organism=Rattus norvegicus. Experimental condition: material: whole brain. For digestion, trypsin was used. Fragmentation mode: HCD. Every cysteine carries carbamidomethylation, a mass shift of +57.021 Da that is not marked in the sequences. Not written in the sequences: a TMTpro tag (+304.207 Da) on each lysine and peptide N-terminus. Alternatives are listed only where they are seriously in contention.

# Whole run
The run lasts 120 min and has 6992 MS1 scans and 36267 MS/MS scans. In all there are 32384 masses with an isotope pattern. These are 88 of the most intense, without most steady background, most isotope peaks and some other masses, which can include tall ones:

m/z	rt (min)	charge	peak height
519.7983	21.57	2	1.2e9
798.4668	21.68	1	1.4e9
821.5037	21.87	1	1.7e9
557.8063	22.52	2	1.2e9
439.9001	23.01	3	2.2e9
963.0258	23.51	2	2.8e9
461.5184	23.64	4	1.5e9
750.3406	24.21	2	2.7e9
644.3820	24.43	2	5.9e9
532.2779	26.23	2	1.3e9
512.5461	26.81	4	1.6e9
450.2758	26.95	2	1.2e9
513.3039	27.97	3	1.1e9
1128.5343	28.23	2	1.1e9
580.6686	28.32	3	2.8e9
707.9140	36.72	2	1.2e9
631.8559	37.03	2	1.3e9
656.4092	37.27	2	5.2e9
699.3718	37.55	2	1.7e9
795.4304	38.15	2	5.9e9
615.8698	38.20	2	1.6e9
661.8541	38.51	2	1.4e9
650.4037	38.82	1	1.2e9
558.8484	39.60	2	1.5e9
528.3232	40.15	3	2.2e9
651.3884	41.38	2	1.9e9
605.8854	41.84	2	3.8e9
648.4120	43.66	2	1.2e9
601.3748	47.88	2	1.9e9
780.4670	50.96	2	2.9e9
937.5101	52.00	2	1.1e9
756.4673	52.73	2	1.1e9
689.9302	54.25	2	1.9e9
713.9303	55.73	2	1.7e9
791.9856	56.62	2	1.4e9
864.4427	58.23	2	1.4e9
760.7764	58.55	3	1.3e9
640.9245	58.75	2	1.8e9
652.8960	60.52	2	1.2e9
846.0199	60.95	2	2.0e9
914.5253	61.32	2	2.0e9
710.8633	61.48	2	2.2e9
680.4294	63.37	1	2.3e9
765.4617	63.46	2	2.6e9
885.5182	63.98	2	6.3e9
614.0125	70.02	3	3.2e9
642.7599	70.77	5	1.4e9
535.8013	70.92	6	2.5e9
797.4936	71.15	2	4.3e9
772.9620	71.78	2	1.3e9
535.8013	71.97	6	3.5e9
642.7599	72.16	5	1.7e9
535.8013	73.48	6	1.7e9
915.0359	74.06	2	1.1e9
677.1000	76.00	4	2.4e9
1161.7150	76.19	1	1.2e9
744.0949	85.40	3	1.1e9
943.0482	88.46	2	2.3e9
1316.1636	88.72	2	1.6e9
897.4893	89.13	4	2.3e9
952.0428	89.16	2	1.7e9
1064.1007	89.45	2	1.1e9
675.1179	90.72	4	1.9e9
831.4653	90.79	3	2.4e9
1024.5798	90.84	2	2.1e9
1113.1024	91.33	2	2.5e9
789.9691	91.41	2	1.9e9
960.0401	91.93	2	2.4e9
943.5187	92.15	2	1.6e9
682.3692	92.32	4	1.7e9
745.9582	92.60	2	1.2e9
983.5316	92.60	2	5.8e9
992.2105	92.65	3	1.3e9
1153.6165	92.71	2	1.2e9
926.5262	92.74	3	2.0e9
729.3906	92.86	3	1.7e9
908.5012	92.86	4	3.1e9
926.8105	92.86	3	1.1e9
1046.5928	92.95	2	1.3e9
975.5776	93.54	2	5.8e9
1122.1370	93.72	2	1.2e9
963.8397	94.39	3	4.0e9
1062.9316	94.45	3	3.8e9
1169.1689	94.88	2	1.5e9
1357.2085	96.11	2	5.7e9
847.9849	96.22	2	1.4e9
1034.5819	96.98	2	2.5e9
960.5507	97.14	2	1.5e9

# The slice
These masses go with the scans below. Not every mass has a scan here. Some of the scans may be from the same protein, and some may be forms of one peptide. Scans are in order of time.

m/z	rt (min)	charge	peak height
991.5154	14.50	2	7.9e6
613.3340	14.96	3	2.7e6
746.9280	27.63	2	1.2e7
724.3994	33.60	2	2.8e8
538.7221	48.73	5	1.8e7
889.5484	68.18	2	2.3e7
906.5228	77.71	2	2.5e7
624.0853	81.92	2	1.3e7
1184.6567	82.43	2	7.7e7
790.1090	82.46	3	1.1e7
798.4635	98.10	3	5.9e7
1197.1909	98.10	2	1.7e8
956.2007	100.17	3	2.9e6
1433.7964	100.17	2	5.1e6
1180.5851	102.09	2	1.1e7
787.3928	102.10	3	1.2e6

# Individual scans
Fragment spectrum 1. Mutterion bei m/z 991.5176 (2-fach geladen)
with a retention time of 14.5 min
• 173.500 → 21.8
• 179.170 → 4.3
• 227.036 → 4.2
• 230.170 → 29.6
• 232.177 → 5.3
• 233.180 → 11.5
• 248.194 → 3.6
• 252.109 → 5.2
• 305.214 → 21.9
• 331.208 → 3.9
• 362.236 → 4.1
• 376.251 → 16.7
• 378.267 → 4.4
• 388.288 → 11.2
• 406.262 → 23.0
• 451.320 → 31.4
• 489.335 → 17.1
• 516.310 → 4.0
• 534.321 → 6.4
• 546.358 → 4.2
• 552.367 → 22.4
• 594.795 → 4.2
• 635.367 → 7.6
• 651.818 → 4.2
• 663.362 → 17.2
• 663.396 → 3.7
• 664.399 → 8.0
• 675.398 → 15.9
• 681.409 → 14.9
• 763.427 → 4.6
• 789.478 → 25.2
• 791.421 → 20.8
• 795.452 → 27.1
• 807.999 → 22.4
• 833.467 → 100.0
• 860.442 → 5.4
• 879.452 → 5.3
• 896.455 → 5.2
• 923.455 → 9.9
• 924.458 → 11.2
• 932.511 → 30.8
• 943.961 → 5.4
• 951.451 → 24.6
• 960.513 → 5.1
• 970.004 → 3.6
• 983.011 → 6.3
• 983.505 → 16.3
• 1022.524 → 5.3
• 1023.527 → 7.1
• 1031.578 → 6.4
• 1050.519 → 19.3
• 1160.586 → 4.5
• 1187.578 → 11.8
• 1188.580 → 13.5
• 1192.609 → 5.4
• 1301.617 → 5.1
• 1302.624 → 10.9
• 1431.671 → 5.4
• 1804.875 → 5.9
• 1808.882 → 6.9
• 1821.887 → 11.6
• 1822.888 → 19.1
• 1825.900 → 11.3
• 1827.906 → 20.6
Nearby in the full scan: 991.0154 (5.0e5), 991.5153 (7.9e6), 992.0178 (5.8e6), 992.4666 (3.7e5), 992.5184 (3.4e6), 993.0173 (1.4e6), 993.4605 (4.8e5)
Assignment: TQEQCVHNETK
Probability correct: 99%
Alternatives: none
Fragment ions: 305.214: cleaved tag, 378.267: a1, 406.262: b1, 451.320: y1, 516.310: b2-H2O, 534.321: b2, 552.367: y2, 635.367: a3, 651.818: y8-NH3(2+), 663.362: b3, 663.396: y3-H2O, 681.409: y3, 763.427: a4, 791.421: b4, 795.452: y4, 923.455: a5, 924.458: a5 isotope, 932.511: y5, 951.451: b5, 983.011: precursor-NH3(2+), 1022.524: a6, 1031.578: y6, 1050.519: b6, 1187.578: b7, 1188.580: b7 isotope, 1301.617: b8

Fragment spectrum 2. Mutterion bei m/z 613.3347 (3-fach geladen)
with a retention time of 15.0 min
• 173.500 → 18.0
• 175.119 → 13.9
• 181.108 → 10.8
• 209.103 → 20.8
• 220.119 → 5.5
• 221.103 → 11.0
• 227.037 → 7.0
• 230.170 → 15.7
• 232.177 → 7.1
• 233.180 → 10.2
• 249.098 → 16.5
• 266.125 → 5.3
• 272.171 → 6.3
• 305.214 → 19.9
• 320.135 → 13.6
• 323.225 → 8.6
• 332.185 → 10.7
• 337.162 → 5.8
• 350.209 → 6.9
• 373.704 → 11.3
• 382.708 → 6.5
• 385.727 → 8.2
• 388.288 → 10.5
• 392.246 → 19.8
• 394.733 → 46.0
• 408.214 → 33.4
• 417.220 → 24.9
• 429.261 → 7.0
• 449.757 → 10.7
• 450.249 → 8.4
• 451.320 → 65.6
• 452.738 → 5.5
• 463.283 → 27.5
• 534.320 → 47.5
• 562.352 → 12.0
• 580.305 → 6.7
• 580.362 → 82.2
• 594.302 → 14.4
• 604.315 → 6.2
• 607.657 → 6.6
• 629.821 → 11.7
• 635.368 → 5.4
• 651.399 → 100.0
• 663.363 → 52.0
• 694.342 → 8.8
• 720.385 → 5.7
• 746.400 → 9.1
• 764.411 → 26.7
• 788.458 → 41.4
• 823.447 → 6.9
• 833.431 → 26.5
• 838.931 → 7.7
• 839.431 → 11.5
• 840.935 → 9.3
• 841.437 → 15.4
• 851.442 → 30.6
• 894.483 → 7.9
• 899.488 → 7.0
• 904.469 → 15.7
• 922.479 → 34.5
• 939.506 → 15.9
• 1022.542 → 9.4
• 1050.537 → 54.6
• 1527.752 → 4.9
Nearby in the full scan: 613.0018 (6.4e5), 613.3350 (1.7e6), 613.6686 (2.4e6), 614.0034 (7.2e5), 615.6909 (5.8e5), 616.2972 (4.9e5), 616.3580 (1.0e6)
Assignment: SAAETSAQHAEK
Probability correct: 99%
Alternatives: none
Fragment ions: 181.108: internal-HA-CO, 209.103: internal-HA, 266.125: internal-QH, 305.214: cleaved tag, 337.162: internal-AQH, 385.727: y4-H2O(2+), 392.246: b1, 394.733: y4(2+), 449.757: y5-H2O(2+), 450.249: y5-NH3(2+), 451.320: y1, 463.283: b2, 534.320: b3, 562.352: y2-H2O, 580.362: y2, 594.302: b9(2+), 607.657: precursor-NH3(3+), 629.821: b10(2+), 635.368: a4, 651.399: y3, 663.363: b4, 694.342: b11(2+), 746.400: b5-H2O, 764.411: b5, 788.458: y4, 823.447: a6, 833.431: b6-H2O, 851.442: b6, 894.483: a7, 899.488: y5-NH3, 904.469: b7-H2O, 922.479: b7, 1022.542: a8, 1050.537: b8

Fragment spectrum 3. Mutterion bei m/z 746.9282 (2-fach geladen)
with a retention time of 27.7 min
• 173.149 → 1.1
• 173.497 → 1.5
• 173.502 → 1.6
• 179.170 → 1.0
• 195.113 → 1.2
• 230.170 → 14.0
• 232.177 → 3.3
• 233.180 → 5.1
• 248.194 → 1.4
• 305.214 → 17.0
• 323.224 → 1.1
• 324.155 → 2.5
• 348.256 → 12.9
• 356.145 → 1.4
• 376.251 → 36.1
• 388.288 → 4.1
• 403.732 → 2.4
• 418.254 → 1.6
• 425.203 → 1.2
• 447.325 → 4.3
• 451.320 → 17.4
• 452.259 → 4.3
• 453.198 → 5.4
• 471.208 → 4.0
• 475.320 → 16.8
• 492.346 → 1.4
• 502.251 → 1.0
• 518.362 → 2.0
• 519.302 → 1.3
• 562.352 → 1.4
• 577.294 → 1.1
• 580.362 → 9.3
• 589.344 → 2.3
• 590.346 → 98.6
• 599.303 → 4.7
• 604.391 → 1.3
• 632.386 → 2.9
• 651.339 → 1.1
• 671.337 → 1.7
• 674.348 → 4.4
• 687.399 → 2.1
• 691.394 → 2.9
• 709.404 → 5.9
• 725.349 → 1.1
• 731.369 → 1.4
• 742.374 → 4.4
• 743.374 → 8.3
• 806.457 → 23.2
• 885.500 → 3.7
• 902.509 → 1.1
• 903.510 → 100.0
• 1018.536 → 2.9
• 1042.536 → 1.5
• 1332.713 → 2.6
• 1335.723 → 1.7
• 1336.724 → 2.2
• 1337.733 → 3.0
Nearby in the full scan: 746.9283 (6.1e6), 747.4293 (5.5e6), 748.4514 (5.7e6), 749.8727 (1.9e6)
Assignment: AVDPPEEK
Probability correct: 99%
Alternatives: none
Fragment ions: 195.113: internal-PP, 305.214: cleaved tag, 324.155: internal-PPE, 348.256: a1, 356.145: internal-PEE, 376.251: b1, 403.732: y4(2+), 447.325: a2, 451.320: y1, 452.259: y5(2+), 453.198: internal-PPEE, 475.320: b2, 562.352: a3, 580.362: y2, 590.346: b3, 687.399: b4, 691.394: y3-H2O, 709.404: y3, 806.457: y4, 885.500: y5-H2O, 903.510: y5, 1018.536: y6, 1042.536: b7

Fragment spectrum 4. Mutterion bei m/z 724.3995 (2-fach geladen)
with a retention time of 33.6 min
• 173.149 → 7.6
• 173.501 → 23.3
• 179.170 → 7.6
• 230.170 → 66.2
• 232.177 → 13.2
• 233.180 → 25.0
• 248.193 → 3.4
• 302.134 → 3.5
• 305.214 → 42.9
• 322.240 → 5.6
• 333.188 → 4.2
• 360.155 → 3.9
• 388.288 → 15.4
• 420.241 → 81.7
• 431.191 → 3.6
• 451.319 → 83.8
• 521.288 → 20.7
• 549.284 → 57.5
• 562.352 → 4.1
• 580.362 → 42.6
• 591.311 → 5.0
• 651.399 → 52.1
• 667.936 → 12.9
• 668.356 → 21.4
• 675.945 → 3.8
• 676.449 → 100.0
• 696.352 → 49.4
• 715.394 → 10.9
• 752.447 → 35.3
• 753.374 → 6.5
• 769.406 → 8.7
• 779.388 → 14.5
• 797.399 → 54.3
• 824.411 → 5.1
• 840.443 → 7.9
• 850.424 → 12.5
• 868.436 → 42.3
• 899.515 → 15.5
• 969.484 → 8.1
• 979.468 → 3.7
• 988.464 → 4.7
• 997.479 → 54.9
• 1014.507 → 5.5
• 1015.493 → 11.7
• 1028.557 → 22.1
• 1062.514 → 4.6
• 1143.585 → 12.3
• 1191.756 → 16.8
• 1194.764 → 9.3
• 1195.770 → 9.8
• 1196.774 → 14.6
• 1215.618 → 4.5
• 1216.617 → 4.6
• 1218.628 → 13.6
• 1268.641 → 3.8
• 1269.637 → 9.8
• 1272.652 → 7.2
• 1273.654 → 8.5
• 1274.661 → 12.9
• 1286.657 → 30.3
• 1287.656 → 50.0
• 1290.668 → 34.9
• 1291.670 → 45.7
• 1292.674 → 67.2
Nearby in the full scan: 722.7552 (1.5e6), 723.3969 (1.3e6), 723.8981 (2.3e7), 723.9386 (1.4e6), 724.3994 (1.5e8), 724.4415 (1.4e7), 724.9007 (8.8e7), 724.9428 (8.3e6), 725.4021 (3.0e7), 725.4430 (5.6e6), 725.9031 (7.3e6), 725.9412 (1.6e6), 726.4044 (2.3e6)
Assignment: DEFTAEK
Probability correct: 99%
Alternatives: none
Fragment ions: 302.134: internal-TAE, 305.214: cleaved tag, 420.241: b1, 451.319: y1, 521.288: a2, 549.284: b2, 562.352: y2-H2O, 580.362: y2, 651.399: y3, 668.356: a3, 696.352: b3, 715.394: precursor-H2O(2+), 752.447: y4, 769.406: a4, 779.388: b4-H2O, 797.399: b4, 840.443: a5, 850.424: b5-H2O, 868.436: b5, 899.515: y5, 969.484: a6, 979.468: b6-H2O, 997.479: b6, 1028.557: y6

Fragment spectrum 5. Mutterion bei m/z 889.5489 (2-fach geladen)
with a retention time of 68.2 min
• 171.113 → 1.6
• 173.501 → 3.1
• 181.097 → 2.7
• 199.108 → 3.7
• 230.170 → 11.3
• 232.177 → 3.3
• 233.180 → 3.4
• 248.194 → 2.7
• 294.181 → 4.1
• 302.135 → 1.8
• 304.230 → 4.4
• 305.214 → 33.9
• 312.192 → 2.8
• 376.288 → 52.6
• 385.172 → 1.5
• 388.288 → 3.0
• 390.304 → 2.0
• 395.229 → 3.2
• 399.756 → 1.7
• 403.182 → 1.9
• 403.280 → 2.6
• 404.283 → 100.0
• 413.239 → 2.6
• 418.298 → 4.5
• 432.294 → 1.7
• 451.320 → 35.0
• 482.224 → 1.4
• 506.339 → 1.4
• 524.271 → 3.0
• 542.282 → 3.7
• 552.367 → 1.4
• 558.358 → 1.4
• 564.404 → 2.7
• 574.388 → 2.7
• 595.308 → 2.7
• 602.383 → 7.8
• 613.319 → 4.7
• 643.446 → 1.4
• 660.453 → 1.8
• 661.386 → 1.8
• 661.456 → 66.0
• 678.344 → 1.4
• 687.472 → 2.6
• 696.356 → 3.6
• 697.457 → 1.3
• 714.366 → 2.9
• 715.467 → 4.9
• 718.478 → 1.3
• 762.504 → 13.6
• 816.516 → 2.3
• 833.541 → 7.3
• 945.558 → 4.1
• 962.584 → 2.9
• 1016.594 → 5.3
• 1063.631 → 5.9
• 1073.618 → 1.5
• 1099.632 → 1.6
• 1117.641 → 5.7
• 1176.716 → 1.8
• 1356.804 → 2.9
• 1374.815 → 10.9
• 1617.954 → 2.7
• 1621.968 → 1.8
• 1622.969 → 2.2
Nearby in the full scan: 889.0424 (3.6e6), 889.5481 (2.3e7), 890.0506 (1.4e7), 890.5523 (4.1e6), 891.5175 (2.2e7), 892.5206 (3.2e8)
Assignment: VPTITEATPIK
Probability correct: 99%
Alternatives: none
Fragment ions: 171.113: internal-PT-CO, 181.097: internal-PT-H2O, 199.108: internal-PT, 294.181: internal-PTI-H2O, 302.135: internal-TEA, 305.214: cleaved tag, 312.192: internal-PTI, 376.288: a1, 403.182: internal-TEAT, 404.283: b1, 413.239: internal-PTIT, 451.320: y1, 542.282: internal-PTITE, 564.404: y2, 574.388: a3, 602.383: b3, 613.319: internal-PTITEA, 643.446: y3-H2O, 661.456: y3, 687.472: a4, 697.457: b4-H2O, 715.467: b4, 762.504: y4, 816.516: b5, 833.541: y5, 945.558: b6, 962.584: y6, 1016.594: b7, 1063.631: y7, 1099.632: b8-H2O, 1117.641: b8, 1176.716: y8, 1356.804: y10-H2O, 1374.815: y10

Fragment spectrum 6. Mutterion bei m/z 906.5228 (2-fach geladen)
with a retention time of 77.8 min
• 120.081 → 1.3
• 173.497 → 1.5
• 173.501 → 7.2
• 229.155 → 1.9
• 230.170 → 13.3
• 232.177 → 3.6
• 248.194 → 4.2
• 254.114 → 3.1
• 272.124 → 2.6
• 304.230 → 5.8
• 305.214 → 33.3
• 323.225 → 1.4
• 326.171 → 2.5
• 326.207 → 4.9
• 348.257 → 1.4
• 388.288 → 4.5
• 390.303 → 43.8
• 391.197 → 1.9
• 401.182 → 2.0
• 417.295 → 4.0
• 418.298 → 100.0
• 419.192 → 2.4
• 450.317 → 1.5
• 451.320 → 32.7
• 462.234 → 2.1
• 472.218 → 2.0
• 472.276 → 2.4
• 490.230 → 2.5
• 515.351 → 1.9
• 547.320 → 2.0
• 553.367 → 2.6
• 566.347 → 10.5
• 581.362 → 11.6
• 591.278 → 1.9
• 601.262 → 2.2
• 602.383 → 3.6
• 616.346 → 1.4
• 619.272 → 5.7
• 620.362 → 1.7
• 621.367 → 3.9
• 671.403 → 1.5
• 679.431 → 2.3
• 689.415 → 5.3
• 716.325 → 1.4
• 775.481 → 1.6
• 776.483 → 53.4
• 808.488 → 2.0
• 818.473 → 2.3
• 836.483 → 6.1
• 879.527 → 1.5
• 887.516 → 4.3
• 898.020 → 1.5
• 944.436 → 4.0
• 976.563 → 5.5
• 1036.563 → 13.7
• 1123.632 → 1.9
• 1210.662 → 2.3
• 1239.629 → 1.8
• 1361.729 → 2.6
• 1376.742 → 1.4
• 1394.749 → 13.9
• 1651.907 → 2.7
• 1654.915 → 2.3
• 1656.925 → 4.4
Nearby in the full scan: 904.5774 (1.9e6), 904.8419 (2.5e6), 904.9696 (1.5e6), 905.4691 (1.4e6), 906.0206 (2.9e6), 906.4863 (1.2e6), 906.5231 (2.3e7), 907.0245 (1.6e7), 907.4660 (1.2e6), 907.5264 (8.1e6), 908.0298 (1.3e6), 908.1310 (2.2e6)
Assignment: LPSSFAEPLDK
Probability correct: 99%
Alternatives: none
Fragment ions: 120.081: Imm-F, 254.114: internal-PSS-H2O, 272.124: internal-PSS, 305.214: cleaved tag, 326.171: internal-PLD, 390.303: a1, 418.298: b1, 419.192: internal-PSSF, 451.320: y1, 490.230: internal-PSSFA, 515.351: b2, 566.347: y2, 602.383: b3, 619.272: internal-PSSFAE, 671.403: b4-H2O, 679.431: y3, 689.415: b4, 776.483: y4, 808.488: a5, 818.473: b5-H2O, 836.483: b5, 887.516: y5-H2O, 976.563: y6, 1036.563: b7, 1123.632: y7, 1210.662: y8, 1361.729: b10, 1376.742: y10-H2O, 1394.749: y10

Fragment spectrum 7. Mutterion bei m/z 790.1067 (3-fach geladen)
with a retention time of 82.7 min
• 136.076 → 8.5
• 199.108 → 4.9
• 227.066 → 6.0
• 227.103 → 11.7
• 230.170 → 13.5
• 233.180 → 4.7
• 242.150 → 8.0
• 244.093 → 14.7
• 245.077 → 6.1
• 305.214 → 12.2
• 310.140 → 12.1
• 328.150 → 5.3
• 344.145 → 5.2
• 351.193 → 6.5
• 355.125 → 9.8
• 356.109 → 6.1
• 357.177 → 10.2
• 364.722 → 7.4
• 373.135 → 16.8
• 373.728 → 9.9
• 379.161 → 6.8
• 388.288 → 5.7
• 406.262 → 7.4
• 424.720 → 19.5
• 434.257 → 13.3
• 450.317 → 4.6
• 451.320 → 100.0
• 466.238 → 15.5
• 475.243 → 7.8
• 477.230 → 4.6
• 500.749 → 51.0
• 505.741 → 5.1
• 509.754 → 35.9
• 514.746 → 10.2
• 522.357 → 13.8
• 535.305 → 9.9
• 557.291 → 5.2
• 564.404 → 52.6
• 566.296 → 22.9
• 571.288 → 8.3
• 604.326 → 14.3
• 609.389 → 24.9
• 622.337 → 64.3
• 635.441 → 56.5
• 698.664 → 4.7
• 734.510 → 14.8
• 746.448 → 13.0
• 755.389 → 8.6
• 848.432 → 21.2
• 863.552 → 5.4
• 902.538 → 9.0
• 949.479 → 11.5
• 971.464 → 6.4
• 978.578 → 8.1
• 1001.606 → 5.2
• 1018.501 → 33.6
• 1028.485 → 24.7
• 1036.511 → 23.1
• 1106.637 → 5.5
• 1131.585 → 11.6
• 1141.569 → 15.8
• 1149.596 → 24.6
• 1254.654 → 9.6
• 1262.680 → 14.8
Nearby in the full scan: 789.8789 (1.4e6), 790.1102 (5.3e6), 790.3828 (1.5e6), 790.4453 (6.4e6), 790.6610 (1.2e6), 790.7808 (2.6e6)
Assignment: ETSPETSLIQDEVALK
Probability correct: 99%
Alternatives: none
Fragment ions: 199.108: internal-PE-CO, 227.066: internal-DE-H2O, 227.103: internal-PE, 242.150: internal-IQ, 244.093: internal-QD, 245.077: internal-DE, 305.214: cleaved tag, 310.140: internal-PET-H2O, 328.150: internal-PET, 344.145: internal-DEV, 355.125: internal-QDE-H2O, 357.177: internal-IQD, 373.135: internal-QDE, 406.262: a1, 434.257: b1, 451.320: y1, 535.305: b2, 564.404: y2, 604.326: b3-H2O, 622.337: b3, 635.441: y3, 734.510: y4, 848.432: b5, 863.552: y5, 949.479: b6, 978.578: y6, 1018.501: b7-H2O, 1036.511: b7, 1106.637: y7, 1131.585: b8-H2O, 1149.596: b8, 1262.680: b9

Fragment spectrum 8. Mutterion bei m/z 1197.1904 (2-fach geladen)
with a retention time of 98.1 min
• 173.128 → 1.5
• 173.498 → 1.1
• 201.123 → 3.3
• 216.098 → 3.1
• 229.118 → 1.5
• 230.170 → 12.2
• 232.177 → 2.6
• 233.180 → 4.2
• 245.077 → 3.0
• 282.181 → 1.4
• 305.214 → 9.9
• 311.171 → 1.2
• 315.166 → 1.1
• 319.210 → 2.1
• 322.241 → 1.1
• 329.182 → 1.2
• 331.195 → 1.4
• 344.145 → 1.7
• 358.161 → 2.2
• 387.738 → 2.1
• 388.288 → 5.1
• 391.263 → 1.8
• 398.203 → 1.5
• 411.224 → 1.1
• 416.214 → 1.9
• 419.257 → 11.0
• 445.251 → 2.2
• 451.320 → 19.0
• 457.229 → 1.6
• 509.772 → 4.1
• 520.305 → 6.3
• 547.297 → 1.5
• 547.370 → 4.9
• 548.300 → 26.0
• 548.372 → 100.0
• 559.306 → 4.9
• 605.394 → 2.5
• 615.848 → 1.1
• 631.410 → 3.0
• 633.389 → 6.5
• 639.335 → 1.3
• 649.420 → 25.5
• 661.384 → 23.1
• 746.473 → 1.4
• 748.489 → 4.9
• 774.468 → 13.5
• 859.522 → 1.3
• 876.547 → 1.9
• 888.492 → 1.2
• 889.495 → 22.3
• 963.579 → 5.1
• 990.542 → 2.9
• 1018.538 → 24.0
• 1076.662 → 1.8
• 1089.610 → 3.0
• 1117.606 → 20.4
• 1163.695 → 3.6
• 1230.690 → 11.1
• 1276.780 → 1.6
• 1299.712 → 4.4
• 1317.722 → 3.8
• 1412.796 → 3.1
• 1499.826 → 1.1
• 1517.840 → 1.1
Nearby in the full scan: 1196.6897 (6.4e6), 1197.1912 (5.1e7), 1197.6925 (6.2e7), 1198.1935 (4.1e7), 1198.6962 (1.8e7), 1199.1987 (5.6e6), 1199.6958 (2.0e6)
Assignment: NEILDEVISLSQVTPK
Probability correct: 99%
Alternatives: none
Fragment ions: 173.128: internal-IS-CO, 201.123: internal-IS, 216.098: internal-SQ, 229.118: internal-LD, 245.077: internal-DE, 305.214: cleaved tag, 311.171: internal-LSQ-H2O, 315.166: internal-SQV, 329.182: internal-LSQ, 344.145: internal-DEV, 358.161: internal-LDE, 391.263: a1, 416.214: internal-SLSQ, 419.257: b1, 451.320: y1, 457.229: internal-LDEV, 520.305: a2, 548.300: b2, 548.372: y2, 631.410: y3-H2O, 633.389: a3, 649.420: y3, 661.384: b3, 746.473: a4, 748.489: y4, 774.468: b4, 859.522: y5-NH3, 876.547: y5, 889.495: b5, 963.579: y6, 990.542: a6, 1018.538: b6, 1076.662: y7, 1089.610: a7, 1117.606: b7, 1163.695: y8, 1230.690: b8, 1276.780: y9, 1299.712: b9-H2O, 1317.722: b9, 1412.796: b10-H2O, 1499.826: b11-H2O, 1517.840: b11

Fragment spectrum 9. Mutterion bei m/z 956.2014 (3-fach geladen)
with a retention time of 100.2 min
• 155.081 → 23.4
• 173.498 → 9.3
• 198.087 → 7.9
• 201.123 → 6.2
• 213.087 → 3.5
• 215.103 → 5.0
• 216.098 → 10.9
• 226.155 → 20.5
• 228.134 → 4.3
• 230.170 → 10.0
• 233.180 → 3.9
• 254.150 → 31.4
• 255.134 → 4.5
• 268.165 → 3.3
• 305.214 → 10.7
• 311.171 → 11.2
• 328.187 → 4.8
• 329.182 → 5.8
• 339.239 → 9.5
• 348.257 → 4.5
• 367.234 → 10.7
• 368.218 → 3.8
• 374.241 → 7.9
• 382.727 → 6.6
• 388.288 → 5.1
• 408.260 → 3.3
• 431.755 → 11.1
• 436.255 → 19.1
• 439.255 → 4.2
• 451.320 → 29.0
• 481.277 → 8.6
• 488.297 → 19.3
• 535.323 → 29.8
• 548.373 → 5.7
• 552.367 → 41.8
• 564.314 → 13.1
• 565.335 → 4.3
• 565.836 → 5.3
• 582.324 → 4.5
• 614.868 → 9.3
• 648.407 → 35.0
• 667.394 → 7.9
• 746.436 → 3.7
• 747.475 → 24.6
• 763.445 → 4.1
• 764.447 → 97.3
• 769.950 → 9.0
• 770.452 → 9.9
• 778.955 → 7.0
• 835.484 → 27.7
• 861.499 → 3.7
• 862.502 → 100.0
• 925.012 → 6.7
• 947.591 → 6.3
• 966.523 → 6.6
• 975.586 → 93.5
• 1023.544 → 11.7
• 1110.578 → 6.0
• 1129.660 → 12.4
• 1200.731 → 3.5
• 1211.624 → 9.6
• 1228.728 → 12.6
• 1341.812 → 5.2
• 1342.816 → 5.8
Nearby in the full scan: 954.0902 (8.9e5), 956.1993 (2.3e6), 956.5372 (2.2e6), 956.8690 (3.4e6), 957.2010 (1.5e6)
Assignment: MVLVDLPGVINTVTSGMAPDTK
Probability correct: 99%
Alternatives: none
Fragment ions: 155.081: internal-PG, 198.087: internal-NT-H2O, 201.123: internal-TV, 213.087: internal-PD, 215.103: internal-VD, 216.098: internal-NT, 228.134: internal-IN, 254.150: internal-PGV, 268.165: internal-LPG, 305.214: cleaved tag, 311.171: internal-INT-H2O, 328.187: internal-LVD, 329.182: internal-INT, 367.234: internal-LPGV, 382.727: y4(2+), 408.260: a1, 436.255: b1, 451.320: y1, 481.277: internal-PGVIN, 535.323: b2, 552.367: y2, 582.324: internal-PGVINT, 648.407: b3, 667.394: y3, 746.436: y4-H2O, 747.475: b4, 764.447: y4, 835.484: y5, 862.502: b5, 947.591: a6, 966.523: y6, 975.586: b6, 1023.544: y7, 1110.578: y8, 1129.660: b8, 1200.731: a9, 1211.624: y9, 1228.728: b9, 1341.812: b10, 1342.816: b10 isotope

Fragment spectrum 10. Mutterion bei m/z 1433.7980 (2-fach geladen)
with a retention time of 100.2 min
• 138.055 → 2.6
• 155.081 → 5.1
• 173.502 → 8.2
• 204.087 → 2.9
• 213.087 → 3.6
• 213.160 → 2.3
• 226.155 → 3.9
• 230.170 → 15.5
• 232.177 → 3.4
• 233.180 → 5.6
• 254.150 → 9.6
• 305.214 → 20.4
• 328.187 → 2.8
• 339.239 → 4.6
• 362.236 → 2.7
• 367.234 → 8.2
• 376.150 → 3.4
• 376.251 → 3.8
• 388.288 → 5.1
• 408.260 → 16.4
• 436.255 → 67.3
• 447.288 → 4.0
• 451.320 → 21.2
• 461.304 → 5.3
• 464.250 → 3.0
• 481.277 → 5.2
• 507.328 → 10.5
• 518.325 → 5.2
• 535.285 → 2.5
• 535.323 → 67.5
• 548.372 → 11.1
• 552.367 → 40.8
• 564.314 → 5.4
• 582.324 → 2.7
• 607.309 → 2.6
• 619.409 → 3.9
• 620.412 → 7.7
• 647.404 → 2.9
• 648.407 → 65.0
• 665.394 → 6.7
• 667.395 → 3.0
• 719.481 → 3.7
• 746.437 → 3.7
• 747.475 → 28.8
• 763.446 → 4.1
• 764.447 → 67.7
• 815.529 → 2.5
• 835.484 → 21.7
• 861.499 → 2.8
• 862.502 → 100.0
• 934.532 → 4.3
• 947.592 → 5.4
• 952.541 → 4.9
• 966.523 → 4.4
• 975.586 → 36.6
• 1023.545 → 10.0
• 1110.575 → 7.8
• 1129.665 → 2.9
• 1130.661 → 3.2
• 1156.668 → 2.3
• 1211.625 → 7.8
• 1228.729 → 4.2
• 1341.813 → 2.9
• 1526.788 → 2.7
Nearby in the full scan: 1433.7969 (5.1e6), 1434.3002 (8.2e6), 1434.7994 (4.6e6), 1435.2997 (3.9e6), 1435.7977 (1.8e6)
The same neutral mass as scan 9, at another charge and at about the same time. The peaks in common include scan 9's y2, y3, y4, y5, y6, y7, y8 and y9.
Assignment: MVLVDLPGVINTVTSGMAPDTK
Probability correct: 99%
Alternatives: none
Fragment ions: 155.081: internal-PG, 213.087: internal-PD, 213.160: internal-VL, 254.150: internal-PGV, 305.214: cleaved tag, 328.187: internal-LVD, 367.234: internal-LPGV, 408.260: a1, 436.255: b1, 451.320: y1, 481.277: internal-PGVIN, 507.328: a2, 535.323: b2, 552.367: y2, 582.324: internal-PGVINT, 620.412: a3, 648.407: b3, 667.395: y3, 719.481: a4, 746.437: y4-H2O, 747.475: b4, 764.447: y4, 835.484: y5, 862.502: b5, 947.592: a6, 966.523: y6, 975.586: b6, 1023.545: y7, 1110.575: y8, 1129.665: b8, 1130.661: b8 isotope, 1211.625: y9, 1228.729: b9, 1341.813: b10

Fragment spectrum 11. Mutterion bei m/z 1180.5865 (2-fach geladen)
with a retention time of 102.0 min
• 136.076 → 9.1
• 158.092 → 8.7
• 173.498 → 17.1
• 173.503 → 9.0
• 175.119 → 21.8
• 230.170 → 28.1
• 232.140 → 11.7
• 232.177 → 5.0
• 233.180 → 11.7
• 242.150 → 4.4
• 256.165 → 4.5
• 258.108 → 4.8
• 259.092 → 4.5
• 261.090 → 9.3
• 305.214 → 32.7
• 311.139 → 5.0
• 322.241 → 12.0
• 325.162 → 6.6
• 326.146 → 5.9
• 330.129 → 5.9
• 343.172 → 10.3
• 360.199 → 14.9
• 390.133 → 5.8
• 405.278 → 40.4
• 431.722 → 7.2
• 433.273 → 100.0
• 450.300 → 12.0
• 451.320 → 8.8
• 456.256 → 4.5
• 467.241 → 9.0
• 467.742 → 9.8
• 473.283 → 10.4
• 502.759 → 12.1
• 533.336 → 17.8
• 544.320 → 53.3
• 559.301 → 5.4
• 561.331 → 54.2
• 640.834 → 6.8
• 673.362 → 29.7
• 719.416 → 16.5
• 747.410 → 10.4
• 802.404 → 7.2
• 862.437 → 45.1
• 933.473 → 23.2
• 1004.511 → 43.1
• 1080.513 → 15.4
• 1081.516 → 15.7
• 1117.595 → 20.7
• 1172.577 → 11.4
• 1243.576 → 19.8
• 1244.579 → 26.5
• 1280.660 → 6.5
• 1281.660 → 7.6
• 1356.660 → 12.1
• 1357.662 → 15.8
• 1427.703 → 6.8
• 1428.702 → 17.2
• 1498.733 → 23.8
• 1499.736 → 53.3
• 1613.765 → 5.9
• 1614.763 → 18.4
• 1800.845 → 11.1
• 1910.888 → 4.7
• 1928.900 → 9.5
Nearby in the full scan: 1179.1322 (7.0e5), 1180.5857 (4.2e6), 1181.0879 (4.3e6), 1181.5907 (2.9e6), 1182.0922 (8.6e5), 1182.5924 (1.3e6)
Assignment: QQWDAAIYFMEEALQGR
Probability correct: 99%
Alternatives: none
Fragment ions: 136.076: Imm-Y, 158.092: y1-NH3, 175.119: y1, 232.140: y2, 242.150: internal-LQ, 256.165: internal-AAI, 258.108: internal-DAA, 259.092: internal-EE, 261.090: internal-ME, 305.214: cleaved tag, 311.139: internal-YF, 330.129: internal-EEA, 343.172: y3-NH3, 360.199: y3, 390.133: internal-MEE, 405.278: a1, 433.273: b1, 456.256: y4-NH3, 473.283: y4, 533.336: a2, 544.320: y5, 561.331: b2, 673.362: y6, 719.416: a3, 747.410: b3, 802.404: y7, 862.437: b4, 933.473: b5, 1004.511: b6, 1080.513: y9, 1081.516: y9 isotope, 1117.595: b7, 1243.576: y10, 1244.579: y10 isotope, 1280.660: b8, 1281.660: b8 isotope, 1356.660: y11, 1357.662: y11 isotope, 1498.733: y13, 1613.765: y14, 1910.888: y16-NH3

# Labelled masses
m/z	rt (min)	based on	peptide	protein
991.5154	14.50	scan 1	TQEQCVHNETK	Opa1
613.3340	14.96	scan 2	SAAETSAQHAEK	Ank3
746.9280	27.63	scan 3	AVDPPEEK	a variant or close relative of Ank3
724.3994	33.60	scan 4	DEFTAEK	Map2
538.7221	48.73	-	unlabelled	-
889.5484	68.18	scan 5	VPTITEATPIK	Ank3
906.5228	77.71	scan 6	LPSSFAEPLDK	Map2
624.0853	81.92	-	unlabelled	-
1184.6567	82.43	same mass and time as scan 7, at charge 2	ETSPETSLIQDEVALK	Map2
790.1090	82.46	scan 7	ETSPETSLIQDEVALK	Map2
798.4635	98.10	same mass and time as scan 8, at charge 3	NEILDEVISLSQVTPK	Opa1
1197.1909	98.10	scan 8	NEILDEVISLSQVTPK	Opa1
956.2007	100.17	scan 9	MVLVDLPGVINTVTSGMAPDTK	Opa1
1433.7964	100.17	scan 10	MVLVDLPGVINTVTSGMAPDTK	Opa1
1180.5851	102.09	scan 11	QQWDAAIYFMEEALQGR	Opa1
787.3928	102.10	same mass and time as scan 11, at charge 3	QQWDAAIYFMEEALQGR	Opa1

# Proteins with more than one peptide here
- Scans 1, 8, 9, 10 and 11: 4 peptides of Dynamin-like GTPase OPA1, mitochondrial (Opa1, Q2TA68). These scans cover residues 394-415, 599-614, 739-755 and 782-792 of its 960 residues.
- Scans 2, 3 and 5: 3 peptides of Ankyrin-3 (Ank3, O70511) or of its close relatives.
- Scans 4, 6 and 7: 3 peptides of Microtubule-associated protein 2 (Map2, P15146). These scans cover residues 167-177, 930-936 and 1160-1175 of its 1861 residues.